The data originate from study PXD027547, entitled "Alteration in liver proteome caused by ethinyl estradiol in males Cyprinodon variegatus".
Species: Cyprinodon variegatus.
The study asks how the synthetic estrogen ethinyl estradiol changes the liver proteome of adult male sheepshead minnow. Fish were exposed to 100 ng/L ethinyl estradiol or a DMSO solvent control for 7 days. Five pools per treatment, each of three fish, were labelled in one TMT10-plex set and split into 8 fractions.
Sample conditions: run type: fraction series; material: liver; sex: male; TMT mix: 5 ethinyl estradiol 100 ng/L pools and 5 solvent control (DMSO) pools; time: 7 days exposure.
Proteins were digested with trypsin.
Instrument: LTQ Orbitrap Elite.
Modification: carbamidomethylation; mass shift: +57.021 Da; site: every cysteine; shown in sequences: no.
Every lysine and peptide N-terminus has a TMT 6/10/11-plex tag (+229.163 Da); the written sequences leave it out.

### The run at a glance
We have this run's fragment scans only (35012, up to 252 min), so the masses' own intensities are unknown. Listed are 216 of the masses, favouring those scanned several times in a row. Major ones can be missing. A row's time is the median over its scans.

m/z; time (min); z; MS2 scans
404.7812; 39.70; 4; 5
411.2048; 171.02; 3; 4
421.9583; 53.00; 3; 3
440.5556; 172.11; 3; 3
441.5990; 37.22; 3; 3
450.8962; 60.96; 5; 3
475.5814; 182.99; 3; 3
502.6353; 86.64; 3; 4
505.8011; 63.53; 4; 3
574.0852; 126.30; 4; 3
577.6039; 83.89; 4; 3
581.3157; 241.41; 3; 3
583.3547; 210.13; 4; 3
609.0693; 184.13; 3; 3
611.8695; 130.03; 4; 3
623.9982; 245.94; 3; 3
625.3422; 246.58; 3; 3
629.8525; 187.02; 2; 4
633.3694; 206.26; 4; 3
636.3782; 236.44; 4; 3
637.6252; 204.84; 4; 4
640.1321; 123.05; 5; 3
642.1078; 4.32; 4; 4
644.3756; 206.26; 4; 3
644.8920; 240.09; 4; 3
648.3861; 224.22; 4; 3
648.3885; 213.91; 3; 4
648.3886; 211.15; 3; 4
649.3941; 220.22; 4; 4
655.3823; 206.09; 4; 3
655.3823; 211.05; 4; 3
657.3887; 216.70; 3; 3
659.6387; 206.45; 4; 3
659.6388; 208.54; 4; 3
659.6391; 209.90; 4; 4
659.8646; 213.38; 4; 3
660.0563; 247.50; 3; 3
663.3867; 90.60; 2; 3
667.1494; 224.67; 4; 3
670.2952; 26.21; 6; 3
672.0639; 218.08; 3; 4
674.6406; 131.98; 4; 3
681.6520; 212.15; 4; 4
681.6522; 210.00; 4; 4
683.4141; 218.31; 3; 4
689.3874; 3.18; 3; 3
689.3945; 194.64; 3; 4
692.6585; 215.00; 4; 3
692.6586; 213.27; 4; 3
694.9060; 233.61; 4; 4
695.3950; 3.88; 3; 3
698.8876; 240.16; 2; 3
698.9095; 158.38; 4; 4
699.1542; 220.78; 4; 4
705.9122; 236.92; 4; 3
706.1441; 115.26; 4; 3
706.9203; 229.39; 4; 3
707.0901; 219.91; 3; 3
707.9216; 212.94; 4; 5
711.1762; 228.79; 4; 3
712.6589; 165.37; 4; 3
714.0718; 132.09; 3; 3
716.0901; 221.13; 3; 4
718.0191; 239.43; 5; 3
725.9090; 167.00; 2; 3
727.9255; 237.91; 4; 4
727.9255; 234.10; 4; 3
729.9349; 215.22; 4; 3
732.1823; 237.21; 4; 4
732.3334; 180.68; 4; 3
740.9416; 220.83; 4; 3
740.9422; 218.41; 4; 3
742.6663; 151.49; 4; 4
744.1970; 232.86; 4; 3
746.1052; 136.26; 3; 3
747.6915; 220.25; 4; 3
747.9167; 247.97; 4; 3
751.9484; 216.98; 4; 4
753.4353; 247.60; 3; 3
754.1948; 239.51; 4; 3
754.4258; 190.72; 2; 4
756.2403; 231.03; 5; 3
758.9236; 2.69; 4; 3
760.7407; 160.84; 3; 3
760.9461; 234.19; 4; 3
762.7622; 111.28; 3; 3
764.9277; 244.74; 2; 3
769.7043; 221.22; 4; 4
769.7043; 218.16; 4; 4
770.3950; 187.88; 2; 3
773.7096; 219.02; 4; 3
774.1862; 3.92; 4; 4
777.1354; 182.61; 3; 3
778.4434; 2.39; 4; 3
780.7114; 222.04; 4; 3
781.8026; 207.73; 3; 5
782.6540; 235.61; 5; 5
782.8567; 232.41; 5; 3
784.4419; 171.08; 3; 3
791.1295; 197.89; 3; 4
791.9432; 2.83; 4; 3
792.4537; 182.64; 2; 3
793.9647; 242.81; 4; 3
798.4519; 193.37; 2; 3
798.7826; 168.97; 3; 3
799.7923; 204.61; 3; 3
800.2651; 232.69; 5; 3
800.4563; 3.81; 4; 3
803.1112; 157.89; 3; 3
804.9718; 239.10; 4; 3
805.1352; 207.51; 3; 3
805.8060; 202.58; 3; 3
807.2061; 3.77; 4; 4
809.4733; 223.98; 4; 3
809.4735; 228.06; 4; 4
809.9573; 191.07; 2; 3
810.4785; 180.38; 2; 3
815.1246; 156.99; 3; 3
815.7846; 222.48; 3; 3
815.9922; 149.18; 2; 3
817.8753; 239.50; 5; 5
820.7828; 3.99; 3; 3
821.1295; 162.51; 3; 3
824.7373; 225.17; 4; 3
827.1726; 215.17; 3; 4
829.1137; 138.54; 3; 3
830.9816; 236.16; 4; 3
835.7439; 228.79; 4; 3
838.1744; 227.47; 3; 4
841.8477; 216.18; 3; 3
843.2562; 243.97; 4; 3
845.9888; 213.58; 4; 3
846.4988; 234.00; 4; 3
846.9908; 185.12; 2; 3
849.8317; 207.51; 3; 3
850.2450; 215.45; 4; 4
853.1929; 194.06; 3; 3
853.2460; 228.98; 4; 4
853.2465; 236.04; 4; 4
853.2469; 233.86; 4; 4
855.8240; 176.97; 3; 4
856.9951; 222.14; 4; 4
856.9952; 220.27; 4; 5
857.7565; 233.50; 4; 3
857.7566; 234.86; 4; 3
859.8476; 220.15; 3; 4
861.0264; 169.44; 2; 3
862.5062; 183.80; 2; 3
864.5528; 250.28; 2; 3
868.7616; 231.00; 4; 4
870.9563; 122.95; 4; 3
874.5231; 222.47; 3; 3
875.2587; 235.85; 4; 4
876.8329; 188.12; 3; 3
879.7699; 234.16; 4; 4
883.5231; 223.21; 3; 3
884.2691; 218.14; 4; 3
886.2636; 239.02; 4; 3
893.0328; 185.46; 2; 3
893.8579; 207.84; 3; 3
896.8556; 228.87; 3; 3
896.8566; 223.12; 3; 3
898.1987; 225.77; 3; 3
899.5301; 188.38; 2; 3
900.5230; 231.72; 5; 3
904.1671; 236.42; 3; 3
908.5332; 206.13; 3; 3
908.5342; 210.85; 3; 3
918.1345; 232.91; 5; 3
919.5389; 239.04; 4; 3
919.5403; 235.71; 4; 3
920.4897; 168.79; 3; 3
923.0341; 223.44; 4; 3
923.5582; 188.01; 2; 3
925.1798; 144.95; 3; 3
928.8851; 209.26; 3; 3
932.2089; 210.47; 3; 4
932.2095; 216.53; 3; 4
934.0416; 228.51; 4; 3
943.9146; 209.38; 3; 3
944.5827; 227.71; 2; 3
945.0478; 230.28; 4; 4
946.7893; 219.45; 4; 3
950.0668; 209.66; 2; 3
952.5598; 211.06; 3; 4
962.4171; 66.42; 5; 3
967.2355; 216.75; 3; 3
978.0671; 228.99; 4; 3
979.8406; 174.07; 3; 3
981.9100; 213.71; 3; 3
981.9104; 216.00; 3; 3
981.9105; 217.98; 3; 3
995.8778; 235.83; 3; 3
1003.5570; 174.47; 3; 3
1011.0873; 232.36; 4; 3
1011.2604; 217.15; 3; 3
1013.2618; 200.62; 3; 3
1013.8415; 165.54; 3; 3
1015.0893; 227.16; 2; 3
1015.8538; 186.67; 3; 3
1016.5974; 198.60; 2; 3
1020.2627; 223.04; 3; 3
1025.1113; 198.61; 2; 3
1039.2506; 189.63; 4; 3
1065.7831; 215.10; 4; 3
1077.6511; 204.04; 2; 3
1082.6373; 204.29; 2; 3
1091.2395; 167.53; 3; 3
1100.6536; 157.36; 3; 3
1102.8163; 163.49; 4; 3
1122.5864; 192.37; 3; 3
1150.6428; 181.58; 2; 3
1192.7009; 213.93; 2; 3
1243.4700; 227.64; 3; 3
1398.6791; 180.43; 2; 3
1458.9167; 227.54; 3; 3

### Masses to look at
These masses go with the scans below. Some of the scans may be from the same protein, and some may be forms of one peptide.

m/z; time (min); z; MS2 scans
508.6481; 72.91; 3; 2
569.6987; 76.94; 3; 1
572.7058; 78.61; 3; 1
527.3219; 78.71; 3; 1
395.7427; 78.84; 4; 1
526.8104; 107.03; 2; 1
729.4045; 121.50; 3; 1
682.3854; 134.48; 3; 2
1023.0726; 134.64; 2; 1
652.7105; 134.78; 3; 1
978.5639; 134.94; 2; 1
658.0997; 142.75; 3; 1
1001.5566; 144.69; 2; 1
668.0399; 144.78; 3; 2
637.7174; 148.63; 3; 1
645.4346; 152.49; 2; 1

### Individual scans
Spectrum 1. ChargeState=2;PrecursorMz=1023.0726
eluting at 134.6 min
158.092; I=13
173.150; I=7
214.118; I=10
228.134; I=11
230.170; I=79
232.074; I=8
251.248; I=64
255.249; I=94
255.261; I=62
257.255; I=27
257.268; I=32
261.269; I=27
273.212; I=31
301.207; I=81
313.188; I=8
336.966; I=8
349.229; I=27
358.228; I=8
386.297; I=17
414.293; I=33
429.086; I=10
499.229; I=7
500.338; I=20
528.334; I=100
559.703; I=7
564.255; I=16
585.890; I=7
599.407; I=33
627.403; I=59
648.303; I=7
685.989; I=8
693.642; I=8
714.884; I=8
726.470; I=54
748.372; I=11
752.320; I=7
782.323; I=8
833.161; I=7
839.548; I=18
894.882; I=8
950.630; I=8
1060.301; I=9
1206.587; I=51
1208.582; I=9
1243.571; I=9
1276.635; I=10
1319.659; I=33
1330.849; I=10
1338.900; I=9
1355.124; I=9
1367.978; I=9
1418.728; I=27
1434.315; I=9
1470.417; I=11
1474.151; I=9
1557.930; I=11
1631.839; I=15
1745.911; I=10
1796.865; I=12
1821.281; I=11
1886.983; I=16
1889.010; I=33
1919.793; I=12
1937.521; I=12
Leading candidate: ALNVVIGSNTVALTCAGR - 90%
From: Glycerate kinase (A0A3Q2CIU7)
Ion assignments: y5 564.255; y7 748.372; y12 1206.587; y13 1319.659; y14 1418.728; y16 1631.839; b1 301.207; b2 414.293; b3 528.334; b4 627.403; b5 726.470; b6 839.548; y1-NH3 158.092; a1 273.212; a2 386.297; a3 500.338; a4 599.407; int(NV) 214.118; int(LN) 228.134; int(CA) 232.074; int(NVV) 313.188; tag ion 230.170

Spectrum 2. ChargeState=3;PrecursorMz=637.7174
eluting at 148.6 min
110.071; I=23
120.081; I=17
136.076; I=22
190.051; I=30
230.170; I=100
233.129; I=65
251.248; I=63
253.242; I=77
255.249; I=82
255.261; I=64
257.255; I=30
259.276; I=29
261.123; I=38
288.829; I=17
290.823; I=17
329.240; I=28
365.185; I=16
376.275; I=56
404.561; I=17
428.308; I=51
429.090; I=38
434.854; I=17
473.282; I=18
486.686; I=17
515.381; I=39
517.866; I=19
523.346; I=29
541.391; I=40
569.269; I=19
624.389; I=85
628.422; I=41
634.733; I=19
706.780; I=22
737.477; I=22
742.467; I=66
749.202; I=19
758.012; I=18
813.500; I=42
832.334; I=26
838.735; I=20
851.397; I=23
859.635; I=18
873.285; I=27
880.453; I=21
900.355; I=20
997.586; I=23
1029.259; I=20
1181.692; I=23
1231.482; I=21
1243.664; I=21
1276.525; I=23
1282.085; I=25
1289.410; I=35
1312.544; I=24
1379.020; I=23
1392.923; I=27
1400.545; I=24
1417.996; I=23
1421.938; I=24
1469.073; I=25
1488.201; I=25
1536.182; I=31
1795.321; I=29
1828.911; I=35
Leading candidate: VVLSNATPYITFK - 99%
From: Pyridine nucleotide-disulfide oxidoreductase domain-containing protein 2 (A0A3Q2CYE7)
Ion assignments: y1 376.275; y2 523.346; y3 624.389; y4 737.477; y6 997.586; b1 329.240; b2 428.308; b3 541.391; b4 628.422; b5 742.467; b6 813.500; F immonium 120.081; Y immonium 136.076; tag ion 230.170

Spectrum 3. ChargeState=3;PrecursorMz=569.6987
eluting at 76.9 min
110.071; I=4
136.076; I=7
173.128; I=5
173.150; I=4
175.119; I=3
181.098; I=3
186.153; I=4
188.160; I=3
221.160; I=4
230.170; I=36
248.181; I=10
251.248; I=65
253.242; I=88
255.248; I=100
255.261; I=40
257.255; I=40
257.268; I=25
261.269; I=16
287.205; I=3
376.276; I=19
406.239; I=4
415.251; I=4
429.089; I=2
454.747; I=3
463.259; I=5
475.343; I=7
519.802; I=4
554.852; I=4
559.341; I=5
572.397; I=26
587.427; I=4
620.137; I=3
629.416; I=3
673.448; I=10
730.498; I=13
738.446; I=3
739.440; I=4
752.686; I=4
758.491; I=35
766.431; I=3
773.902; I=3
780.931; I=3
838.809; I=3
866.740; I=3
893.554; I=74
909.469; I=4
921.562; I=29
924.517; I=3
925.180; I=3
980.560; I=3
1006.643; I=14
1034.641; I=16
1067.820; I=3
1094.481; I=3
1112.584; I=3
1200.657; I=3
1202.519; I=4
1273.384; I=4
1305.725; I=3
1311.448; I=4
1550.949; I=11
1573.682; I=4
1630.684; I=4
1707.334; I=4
Leading candidate: KGNYITPVK - 99%
From: Pro-cathepsin H (A0A3Q2EBH0)
Ion assignments: y1 376.276; y2 475.343; y3 572.397; y4 673.448; b1 587.427; b3 758.491; b4 921.562; b5 1034.641; b6-H2O++ 559.341; a3 730.498; a5 1006.643; Y immonium 136.076; tag ion 230.170

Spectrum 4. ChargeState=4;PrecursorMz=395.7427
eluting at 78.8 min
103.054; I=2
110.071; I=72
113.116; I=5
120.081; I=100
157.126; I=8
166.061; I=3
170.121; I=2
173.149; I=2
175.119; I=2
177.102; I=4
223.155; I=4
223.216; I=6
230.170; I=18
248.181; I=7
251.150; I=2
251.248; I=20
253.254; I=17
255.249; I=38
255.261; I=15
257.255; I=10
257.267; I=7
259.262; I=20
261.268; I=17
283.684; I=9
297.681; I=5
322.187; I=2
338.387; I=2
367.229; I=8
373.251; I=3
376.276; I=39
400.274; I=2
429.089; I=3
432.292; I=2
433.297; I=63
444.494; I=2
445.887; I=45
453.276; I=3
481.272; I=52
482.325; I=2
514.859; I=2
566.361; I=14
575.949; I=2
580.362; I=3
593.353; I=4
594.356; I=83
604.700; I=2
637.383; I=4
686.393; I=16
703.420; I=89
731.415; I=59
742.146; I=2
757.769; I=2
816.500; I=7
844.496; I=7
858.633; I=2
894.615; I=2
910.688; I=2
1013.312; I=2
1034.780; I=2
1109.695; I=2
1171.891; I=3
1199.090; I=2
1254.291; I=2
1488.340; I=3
Leading candidate: HNLHLVGFGK - 99%
From: Glycerate kinase (A0A3Q2CIU7)
Ion assignments: y1 376.276; y2 433.297; y3 580.362; y4 637.383; b1 367.229; b2 481.272; b3 594.356; b3++ 297.681; b4 731.415; b5 844.496; a2 453.276; a3 566.361; a4 703.420; a5 816.500; int(LH-CO) 223.155; int(LH) 251.150; H immonium 110.071; F immonium 120.081; tag ion 230.170

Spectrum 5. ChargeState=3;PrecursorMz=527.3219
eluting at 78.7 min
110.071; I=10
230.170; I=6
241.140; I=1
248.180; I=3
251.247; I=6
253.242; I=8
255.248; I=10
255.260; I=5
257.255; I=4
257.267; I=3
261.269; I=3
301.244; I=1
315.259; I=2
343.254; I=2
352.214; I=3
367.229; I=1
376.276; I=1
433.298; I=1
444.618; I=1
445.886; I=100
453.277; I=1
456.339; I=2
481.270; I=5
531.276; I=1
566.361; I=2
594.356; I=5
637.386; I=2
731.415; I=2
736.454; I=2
Same neutral mass as scan 4, at another charge and at about the same time. Recurring here: that scan's b1, b2, b3, b4, y1, y2 and y4.
Leading candidate: HNLHLVGFGK - 99%
From: Glycerate kinase (A0A3Q2CIU7)
Ion assignments: y1 376.276; y2 433.298; y4 637.386; y5 736.454; b1 367.229; b2 481.270; b2++ 241.140; b3 594.356; b4 731.415; a2 453.277; a3 566.361; H immonium 110.071; tag ion 230.170

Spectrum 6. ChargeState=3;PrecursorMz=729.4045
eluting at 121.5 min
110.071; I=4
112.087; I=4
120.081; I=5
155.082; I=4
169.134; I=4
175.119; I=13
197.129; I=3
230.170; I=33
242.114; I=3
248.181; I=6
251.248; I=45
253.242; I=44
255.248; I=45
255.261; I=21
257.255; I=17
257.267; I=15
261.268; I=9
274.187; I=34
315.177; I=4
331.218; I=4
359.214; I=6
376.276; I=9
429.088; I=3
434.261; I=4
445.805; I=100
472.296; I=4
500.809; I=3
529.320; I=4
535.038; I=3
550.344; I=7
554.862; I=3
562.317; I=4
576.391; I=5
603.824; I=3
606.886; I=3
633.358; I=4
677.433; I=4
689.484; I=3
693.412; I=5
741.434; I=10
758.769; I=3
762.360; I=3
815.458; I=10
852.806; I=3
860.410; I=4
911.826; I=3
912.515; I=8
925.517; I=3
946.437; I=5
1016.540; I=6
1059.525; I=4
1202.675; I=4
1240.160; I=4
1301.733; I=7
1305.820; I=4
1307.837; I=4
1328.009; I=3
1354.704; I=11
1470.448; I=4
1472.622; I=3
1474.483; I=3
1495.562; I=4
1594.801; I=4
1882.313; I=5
Leading candidate: ELGFRPVVLSPGVCGDVR - 99%
From: Glycerate kinase (A0A3Q2CIU7)
Ion assignments: y1 175.119; y2 274.187; y7 762.360; y9 946.437; y10 1059.525; y13 1354.704; b1 359.214; b2 472.296; b3 529.320; b12++ 741.434; b5-NH3 815.458; b6-NH3 912.515; a1 331.218; R-NH3 immonium 112.087; F immonium 120.081; tag ion 230.170

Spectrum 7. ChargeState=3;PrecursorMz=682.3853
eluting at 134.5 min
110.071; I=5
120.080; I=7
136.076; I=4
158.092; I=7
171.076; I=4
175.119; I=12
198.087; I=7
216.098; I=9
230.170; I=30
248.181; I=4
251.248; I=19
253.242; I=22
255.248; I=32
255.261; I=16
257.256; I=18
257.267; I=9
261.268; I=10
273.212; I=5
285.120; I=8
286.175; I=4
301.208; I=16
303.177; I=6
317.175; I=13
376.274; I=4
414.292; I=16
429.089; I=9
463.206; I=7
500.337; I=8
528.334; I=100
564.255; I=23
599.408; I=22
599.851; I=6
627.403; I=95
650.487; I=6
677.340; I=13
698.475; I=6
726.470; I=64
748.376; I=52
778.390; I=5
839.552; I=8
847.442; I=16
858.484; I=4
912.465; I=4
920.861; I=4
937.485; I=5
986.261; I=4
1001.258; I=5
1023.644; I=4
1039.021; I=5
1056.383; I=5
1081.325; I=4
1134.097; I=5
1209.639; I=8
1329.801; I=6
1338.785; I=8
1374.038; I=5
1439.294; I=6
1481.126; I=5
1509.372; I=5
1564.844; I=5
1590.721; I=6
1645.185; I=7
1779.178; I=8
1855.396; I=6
Same neutral mass as scan 1, at another charge and at about the same time. Recurring here: scan 1's b1, b2, b3, b4, b5, b6, y5 and y7.
Leading candidate: ALNVVIGSNTVALTCAGR - 99%
From: Glycerate kinase (A0A3Q2CIU7)
Ion assignments: y1 175.119; y3 303.177; y4 463.206; y5 564.255; y6 677.340; y7 748.376; y8 847.442; b1 301.208; b2 414.292; b3 528.334; b4 627.403; b5 726.470; b6 839.552; y1-NH3 158.092; a1 273.212; a3 500.337; a4 599.408; a5 698.475; int(NT-H2O) 198.087; int(NT) 216.098; int(ALT) 286.175; tag ion 230.170

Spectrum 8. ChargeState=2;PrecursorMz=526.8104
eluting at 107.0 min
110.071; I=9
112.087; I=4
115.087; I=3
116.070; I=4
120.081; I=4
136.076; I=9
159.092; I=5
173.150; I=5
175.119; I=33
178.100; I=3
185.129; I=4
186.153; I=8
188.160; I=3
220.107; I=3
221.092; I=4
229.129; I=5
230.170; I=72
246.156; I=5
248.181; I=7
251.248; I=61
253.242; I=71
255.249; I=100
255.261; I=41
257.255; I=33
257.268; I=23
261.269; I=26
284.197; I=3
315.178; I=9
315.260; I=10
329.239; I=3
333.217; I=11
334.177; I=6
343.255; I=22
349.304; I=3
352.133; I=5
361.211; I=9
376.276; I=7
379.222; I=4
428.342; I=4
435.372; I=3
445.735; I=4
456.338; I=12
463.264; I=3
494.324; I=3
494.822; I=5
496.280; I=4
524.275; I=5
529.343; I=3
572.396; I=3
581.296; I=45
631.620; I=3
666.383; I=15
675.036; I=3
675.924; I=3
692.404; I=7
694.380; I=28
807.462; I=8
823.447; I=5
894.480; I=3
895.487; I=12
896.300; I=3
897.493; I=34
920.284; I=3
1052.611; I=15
Leading candidate: MYGLLAR - 99%
From: Glycerate kinase (A0A3Q2CIU7)
Ion assignments: y1 175.119; y2 246.156; y5 529.343; y6 692.404; b1 361.211; b2 524.275; b3 581.296; b4 694.380; b5 807.462; y2-NH3 229.129; a1 333.217; a2 496.280; a4 666.383; precursor 1052.611; R-NH3 immonium 112.087; Y immonium 136.076; tag ion 230.170

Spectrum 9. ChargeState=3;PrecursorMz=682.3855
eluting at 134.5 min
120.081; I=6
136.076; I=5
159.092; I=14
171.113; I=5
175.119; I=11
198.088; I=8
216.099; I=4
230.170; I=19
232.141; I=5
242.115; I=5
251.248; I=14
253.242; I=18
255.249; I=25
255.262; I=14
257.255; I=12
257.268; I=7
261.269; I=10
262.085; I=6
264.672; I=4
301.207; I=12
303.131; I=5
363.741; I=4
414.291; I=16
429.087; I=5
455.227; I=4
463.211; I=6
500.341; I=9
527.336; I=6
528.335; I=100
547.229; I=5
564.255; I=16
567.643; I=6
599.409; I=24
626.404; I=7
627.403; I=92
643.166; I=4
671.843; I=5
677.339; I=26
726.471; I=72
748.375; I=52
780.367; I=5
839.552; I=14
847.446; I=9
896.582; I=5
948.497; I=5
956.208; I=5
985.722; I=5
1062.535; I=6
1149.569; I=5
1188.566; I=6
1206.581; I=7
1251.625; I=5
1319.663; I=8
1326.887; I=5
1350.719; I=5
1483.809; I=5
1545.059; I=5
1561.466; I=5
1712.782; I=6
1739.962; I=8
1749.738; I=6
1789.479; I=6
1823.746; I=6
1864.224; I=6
The same precursor as scan 7 and at about the same time. The peaks in common include scan 7's b5, b6, y1, y4, y5, y6, y7 and y8.
Leading candidate: ALNVVIGSNTVALTCAGR - 99%
From: Glycerate kinase (A0A3Q2CIU7)
Ion assignments: y1 175.119; y2 232.141; y4 463.211; y5 564.255; y6 677.339; y7 748.375; y8 847.446; y9 948.497; y10 1062.535; y11 1149.569; y12 1206.581; y13 1319.663; b1 301.207; b2 414.291; b3 528.335; b4 627.403; b5 726.471; b6 839.552; b7 896.582; y5-NH3 547.229; y12-H2O 1188.566; a3 500.341; a4 599.409; int(IG) 171.113; int(NT-H2O) 198.088; int(NT) 216.099; int(TC) 262.085; int(SNT) 303.131; tag ion 230.170

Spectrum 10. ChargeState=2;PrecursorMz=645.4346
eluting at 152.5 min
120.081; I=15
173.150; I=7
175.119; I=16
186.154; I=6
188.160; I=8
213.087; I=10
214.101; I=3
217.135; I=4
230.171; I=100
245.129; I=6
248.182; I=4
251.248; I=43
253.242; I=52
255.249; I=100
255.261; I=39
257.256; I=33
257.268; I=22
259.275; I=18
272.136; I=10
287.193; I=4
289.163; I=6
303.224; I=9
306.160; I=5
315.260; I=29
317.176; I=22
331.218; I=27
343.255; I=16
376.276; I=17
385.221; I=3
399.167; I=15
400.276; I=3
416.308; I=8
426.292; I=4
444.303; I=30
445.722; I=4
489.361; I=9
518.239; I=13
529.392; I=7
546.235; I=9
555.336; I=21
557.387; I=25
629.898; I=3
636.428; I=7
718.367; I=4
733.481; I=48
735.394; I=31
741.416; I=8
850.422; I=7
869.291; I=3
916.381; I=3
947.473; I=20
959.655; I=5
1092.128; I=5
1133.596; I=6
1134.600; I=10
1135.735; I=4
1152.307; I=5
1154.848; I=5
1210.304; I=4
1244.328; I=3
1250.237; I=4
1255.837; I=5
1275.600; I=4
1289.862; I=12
Leading candidate: TLLPFLK - 99%
From: Pyridine nucleotide-disulfide oxidoreductase domain-containing protein 2 (A0A3Q2CYE7)
Ion assignments: y1 376.276; y2 489.361; y3 636.428; y4 733.481; y6 959.655; b1 331.218; b2 444.303; b3 557.387; b2-H2O 426.292; a1 303.224; a2 416.308; a3 529.392; precursor 1289.862; F immonium 120.081; tag ion 230.171

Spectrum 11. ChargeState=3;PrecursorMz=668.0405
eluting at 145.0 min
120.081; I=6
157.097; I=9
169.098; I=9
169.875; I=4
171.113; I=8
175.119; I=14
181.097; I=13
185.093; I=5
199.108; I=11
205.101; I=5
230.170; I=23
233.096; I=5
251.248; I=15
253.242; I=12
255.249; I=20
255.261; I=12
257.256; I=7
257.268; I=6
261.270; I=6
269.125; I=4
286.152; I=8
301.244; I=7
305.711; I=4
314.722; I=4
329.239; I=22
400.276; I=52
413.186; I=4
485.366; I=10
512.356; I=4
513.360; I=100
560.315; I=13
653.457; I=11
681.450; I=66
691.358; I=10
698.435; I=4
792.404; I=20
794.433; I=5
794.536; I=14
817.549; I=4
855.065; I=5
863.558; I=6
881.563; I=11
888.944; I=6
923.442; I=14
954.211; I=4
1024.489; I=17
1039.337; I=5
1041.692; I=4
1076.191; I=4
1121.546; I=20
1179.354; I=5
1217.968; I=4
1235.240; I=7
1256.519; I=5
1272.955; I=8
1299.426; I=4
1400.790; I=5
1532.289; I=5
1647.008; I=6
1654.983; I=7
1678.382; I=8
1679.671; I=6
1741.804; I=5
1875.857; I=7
Leading candidate: VALPALSPTMTMGTVQR - 99%
From: Acetyltransferase component of pyruvate dehydrogenase complex (A0A3Q2CYJ8)
Ion assignments: y1 175.119; y5 560.315; y6 691.358; y7 792.404; y8 923.442; y9 1024.489; y10 1121.546; b1 329.239; b2 400.276; b3 513.360; b5 681.450; b6 794.536; b7 881.563; y2-NH3 286.152; b7-H2O 863.558; a1 301.244; a3 485.366; a5 653.457; int(SP-CO) 157.097; int(PA) 169.098; int(PT-CO) 171.113; int(PT-H2O) 181.097; int(SP) 185.093; int(PT) 199.108; int(TM-CO) 205.101; int(TM) 233.096; tag ion 230.170

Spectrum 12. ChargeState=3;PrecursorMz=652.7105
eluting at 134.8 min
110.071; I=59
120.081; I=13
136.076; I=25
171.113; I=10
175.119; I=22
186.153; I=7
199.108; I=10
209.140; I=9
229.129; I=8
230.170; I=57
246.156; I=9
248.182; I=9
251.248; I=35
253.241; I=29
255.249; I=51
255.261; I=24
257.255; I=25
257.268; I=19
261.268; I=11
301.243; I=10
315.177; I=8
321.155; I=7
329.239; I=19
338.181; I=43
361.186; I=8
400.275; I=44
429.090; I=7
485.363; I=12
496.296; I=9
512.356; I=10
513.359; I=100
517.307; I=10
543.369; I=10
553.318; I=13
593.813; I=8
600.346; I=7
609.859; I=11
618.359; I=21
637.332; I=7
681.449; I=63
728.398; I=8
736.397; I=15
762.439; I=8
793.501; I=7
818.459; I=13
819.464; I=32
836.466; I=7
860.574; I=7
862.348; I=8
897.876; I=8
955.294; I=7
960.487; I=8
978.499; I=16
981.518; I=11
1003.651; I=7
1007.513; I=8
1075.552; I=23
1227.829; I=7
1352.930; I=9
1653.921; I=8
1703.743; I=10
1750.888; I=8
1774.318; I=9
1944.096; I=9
Leading candidate: VALPALSPTMQTGTIAR - 99%
From: Acetyltransferase component of pyruvate dehydrogenase complex (A0A3Q2CYJ8)
Ion assignments: y1 175.119; y2 246.156; y5 517.307; y6 618.359; y9 978.499; y10 1075.552; b1 329.239; b2 400.275; b3 513.359; b5 681.449; y2-NH3 229.129; y6-H2O 600.346; y7-H2O 728.398; y9-H2O 960.487; a1 301.243; a3 485.363; tag ion 230.170

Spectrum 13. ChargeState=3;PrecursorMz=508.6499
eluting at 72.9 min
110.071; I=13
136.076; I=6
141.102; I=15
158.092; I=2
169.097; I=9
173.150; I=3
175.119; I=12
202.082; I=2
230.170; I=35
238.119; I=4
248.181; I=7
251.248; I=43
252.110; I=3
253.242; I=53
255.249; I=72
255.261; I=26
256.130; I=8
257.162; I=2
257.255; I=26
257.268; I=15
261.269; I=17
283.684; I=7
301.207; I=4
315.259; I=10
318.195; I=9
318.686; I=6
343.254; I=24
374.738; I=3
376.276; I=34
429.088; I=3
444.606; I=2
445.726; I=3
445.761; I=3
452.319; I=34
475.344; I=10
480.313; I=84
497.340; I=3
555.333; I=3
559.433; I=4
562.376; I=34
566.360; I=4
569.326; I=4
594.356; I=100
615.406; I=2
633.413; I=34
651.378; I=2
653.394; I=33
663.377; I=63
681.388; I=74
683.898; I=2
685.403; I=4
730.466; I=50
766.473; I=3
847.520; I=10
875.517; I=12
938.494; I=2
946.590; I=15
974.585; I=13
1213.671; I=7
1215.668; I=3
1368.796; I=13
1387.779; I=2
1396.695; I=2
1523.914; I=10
Leading candidate: LHNSIPASVK - 99%
From: Glycerate kinase (A0A3Q2CIU7)
Ion assignments: y1 376.276; y2 475.344; y3 562.376; y4 633.413; y5 730.466; b1 343.254; b2 480.313; b3 594.356; b4 681.388; y4-H2O 615.406; b4-H2O 663.377; a1 315.259; a2 452.319; a3 566.360; a4 653.394; int(PA-CO) 141.102; int(PA) 169.097; int(NS) 202.082; int(PAS-H2O) 238.119; int(HN) 252.110; int(PAS) 256.130; H immonium 110.071; tag ion 230.170

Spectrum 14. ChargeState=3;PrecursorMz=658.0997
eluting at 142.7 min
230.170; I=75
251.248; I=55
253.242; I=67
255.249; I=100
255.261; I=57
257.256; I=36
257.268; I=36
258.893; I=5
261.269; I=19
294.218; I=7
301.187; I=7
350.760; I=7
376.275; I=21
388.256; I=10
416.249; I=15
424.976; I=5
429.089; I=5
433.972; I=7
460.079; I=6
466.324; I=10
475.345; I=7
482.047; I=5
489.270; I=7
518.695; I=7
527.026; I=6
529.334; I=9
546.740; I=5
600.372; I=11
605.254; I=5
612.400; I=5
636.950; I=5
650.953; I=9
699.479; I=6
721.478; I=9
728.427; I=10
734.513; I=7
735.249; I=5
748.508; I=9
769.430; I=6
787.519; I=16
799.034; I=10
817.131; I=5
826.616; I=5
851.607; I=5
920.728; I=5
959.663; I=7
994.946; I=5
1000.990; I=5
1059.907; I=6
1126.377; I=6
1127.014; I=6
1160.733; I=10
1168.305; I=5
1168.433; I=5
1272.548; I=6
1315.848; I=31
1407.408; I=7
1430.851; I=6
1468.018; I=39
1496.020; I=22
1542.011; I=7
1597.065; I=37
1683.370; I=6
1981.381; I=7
Leading candidate: no reliable match

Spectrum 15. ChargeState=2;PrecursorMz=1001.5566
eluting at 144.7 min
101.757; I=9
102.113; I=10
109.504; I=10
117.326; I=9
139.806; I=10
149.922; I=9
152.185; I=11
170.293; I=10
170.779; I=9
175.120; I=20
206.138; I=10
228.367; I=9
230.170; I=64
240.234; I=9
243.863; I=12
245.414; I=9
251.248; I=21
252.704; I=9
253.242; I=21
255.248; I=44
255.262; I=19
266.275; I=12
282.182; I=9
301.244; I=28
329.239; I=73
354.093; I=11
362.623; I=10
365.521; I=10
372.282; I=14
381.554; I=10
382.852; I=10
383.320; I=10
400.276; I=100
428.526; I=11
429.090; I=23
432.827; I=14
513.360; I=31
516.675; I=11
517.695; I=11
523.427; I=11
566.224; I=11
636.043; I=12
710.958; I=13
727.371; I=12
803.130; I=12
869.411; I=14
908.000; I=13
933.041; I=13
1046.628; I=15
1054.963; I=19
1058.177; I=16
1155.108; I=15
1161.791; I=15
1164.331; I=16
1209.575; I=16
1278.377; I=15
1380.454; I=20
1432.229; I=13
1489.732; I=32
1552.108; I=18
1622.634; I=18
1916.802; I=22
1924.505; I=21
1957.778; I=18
The same neutral mass as scan 11, at another charge and at about the same time. Recurring here: scan 11's b1, b2, b3 and y1.
Leading candidate: VALPALSPTMTMGTVQR - 90%
From: Acetyltransferase component of pyruvate dehydrogenase complex (A0A3Q2CYJ8)
Ion assignments: y1 175.120; b1 329.239; b2 400.276; b3 513.360; a1 301.244; a2 372.282; int(ALP) 282.182; tag ion 230.170

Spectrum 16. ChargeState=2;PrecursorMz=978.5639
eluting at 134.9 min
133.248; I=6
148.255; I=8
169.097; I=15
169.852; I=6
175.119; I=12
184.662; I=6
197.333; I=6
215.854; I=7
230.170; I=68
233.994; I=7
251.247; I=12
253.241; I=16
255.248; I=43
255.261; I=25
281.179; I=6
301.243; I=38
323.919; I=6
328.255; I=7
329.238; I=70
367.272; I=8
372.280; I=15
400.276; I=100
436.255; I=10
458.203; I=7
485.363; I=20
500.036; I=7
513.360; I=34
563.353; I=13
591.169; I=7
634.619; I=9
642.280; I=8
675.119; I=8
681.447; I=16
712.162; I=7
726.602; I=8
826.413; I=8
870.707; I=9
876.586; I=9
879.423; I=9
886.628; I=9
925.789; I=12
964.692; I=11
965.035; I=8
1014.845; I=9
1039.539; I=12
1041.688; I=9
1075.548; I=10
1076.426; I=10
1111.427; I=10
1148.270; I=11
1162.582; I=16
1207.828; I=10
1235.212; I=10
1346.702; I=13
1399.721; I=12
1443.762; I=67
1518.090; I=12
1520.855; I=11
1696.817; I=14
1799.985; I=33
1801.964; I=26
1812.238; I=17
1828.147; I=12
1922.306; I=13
The same neutral mass as scan 12, at another charge and at about the same time. Recurring here: that scan's b1, b2, b3, b5, y1 and y10.
Leading candidate: VALPALSPTMQTGTIAR - 99%
From: Acetyltransferase component of pyruvate dehydrogenase complex (A0A3Q2CYJ8)
Ion assignments: y1 175.119; y10 1075.548; y11 1162.582; y13 1346.702; y14 1443.762; b1 329.238; b2 400.276; b3 513.360; b5 681.447; a1 301.243; a2 372.280; a3 485.363; int(PTMQ) 458.203; tag ion 230.170

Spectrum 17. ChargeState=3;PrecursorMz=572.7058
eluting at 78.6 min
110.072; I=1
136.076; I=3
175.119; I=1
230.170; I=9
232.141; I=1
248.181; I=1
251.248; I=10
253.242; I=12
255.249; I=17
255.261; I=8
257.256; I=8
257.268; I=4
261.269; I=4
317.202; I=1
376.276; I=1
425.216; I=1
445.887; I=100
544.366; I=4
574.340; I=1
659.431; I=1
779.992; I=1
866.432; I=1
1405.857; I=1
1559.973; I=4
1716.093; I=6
Leading candidate: SISGIQKPAK - 90%
From: G protein-coupled receptor 39 (A0A3Q2DQU1)
Ion assignments: y1 376.276; y3 544.366; b1 317.202; b4 574.340; precursor 1716.093; tag ion 230.170

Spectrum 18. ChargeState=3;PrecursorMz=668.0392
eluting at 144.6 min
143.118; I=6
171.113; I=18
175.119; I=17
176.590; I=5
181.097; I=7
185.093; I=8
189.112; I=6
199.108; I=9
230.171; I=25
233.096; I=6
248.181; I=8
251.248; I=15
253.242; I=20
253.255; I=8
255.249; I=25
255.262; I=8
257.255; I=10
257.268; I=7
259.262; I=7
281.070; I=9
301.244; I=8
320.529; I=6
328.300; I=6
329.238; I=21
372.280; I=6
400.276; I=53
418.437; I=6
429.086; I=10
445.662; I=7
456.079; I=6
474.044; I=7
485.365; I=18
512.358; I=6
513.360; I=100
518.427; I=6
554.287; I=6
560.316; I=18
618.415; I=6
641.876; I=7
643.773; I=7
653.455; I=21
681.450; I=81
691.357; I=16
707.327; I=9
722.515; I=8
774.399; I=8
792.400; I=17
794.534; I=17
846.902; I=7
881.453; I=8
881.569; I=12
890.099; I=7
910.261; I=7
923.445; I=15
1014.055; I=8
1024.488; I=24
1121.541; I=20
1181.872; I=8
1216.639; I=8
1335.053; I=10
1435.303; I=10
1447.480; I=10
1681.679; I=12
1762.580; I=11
Same neutral mass as scan 15, at another charge and at about the same time. Recurring here: scan 15's b1, b2, b3 and y1.
Leading candidate: VALPALSPTMTMGTVQR - 99%
From: Acetyltransferase component of pyruvate dehydrogenase complex (A0A3Q2CYJ8)
Ion assignments: y1 175.119; y5 560.316; y6 691.357; y7 792.400; y8 923.445; y9 1024.488; y10 1121.541; b1 329.238; b2 400.276; b3 513.360; b5 681.450; b6 794.534; b7 881.569; y7-H2O 774.399; a1 301.244; a2 372.280; a3 485.365; a5 653.455; int(PT-CO) 171.113; int(PT-H2O) 181.097; int(SP) 185.093; int(PT) 199.108; int(TM) 233.096; tag ion 230.171

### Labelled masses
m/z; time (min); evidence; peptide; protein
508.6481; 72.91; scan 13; LHNSIPASVK; Glycerate kinase (A0A3Q2CIU7)
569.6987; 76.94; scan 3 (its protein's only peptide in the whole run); KGNYITPVK; Pro-cathepsin H (A0A3Q2EBH0) (rests on one peptide)
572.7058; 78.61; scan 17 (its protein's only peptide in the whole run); SISGIQKPAK; G protein-coupled receptor 39 (A0A3Q2DQU1) (rests on one peptide)
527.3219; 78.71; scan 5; HNLHLVGFGK; Glycerate kinase (A0A3Q2CIU7)
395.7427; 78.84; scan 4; HNLHLVGFGK; Glycerate kinase (A0A3Q2CIU7)
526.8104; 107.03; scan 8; MYGLLAR; Glycerate kinase (A0A3Q2CIU7)
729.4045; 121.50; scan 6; ELGFRPVVLSPGVCGDVR; Glycerate kinase (A0A3Q2CIU7)
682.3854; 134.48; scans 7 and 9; ALNVVIGSNTVALTCAGR; Glycerate kinase (A0A3Q2CIU7)
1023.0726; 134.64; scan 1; ALNVVIGSNTVALTCAGR; Glycerate kinase (A0A3Q2CIU7)
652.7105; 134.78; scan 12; VALPALSPTMQTGTIAR; Acetyltransferase component of pyruvate dehydrogenase complex (A0A3Q2CYJ8)
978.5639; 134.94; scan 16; VALPALSPTMQTGTIAR; Acetyltransferase component of pyruvate dehydrogenase complex (A0A3Q2CYJ8)
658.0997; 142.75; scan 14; unknown; -
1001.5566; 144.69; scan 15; VALPALSPTMTMGTVQR; Acetyltransferase component of pyruvate dehydrogenase complex (A0A3Q2CYJ8)
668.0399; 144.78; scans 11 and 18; VALPALSPTMTMGTVQR; Acetyltransferase component of pyruvate dehydrogenase complex (A0A3Q2CYJ8)
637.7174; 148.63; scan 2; VVLSNATPYITFK; Pyridine nucleotide-disulfide oxidoreductase domain-containing protein 2 (A0A3Q2CYE7)
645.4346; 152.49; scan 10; TLLPFLK; Pyridine nucleotide-disulfide oxidoreductase domain-containing protein 2 (A0A3Q2CYE7)

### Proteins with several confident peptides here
- Scans 1, 4, 5, 6, 7, 8, 9 and 13: 5 peptides of Glycerate kinase (A0A3Q2CIU7). These scans cover residues 72-81, 269-278, 301-318, 322-339 and 344-350 of its 524 residues.
- Scans 2 and 10: 2 peptides of Pyridine nucleotide-disulfide oxidoreductase domain-containing protein 2 (A0A3Q2CYE7). These scans cover residues 198-204 and 334-346 of its 579 residues.
- Scans 11, 12, 15, 16 and 18: 2 peptides of Acetyltransferase component of pyruvate dehydrogenase complex (A0A3Q2CYJ8). These scans cover residues 81-97 and 208-224 of its 633 residues.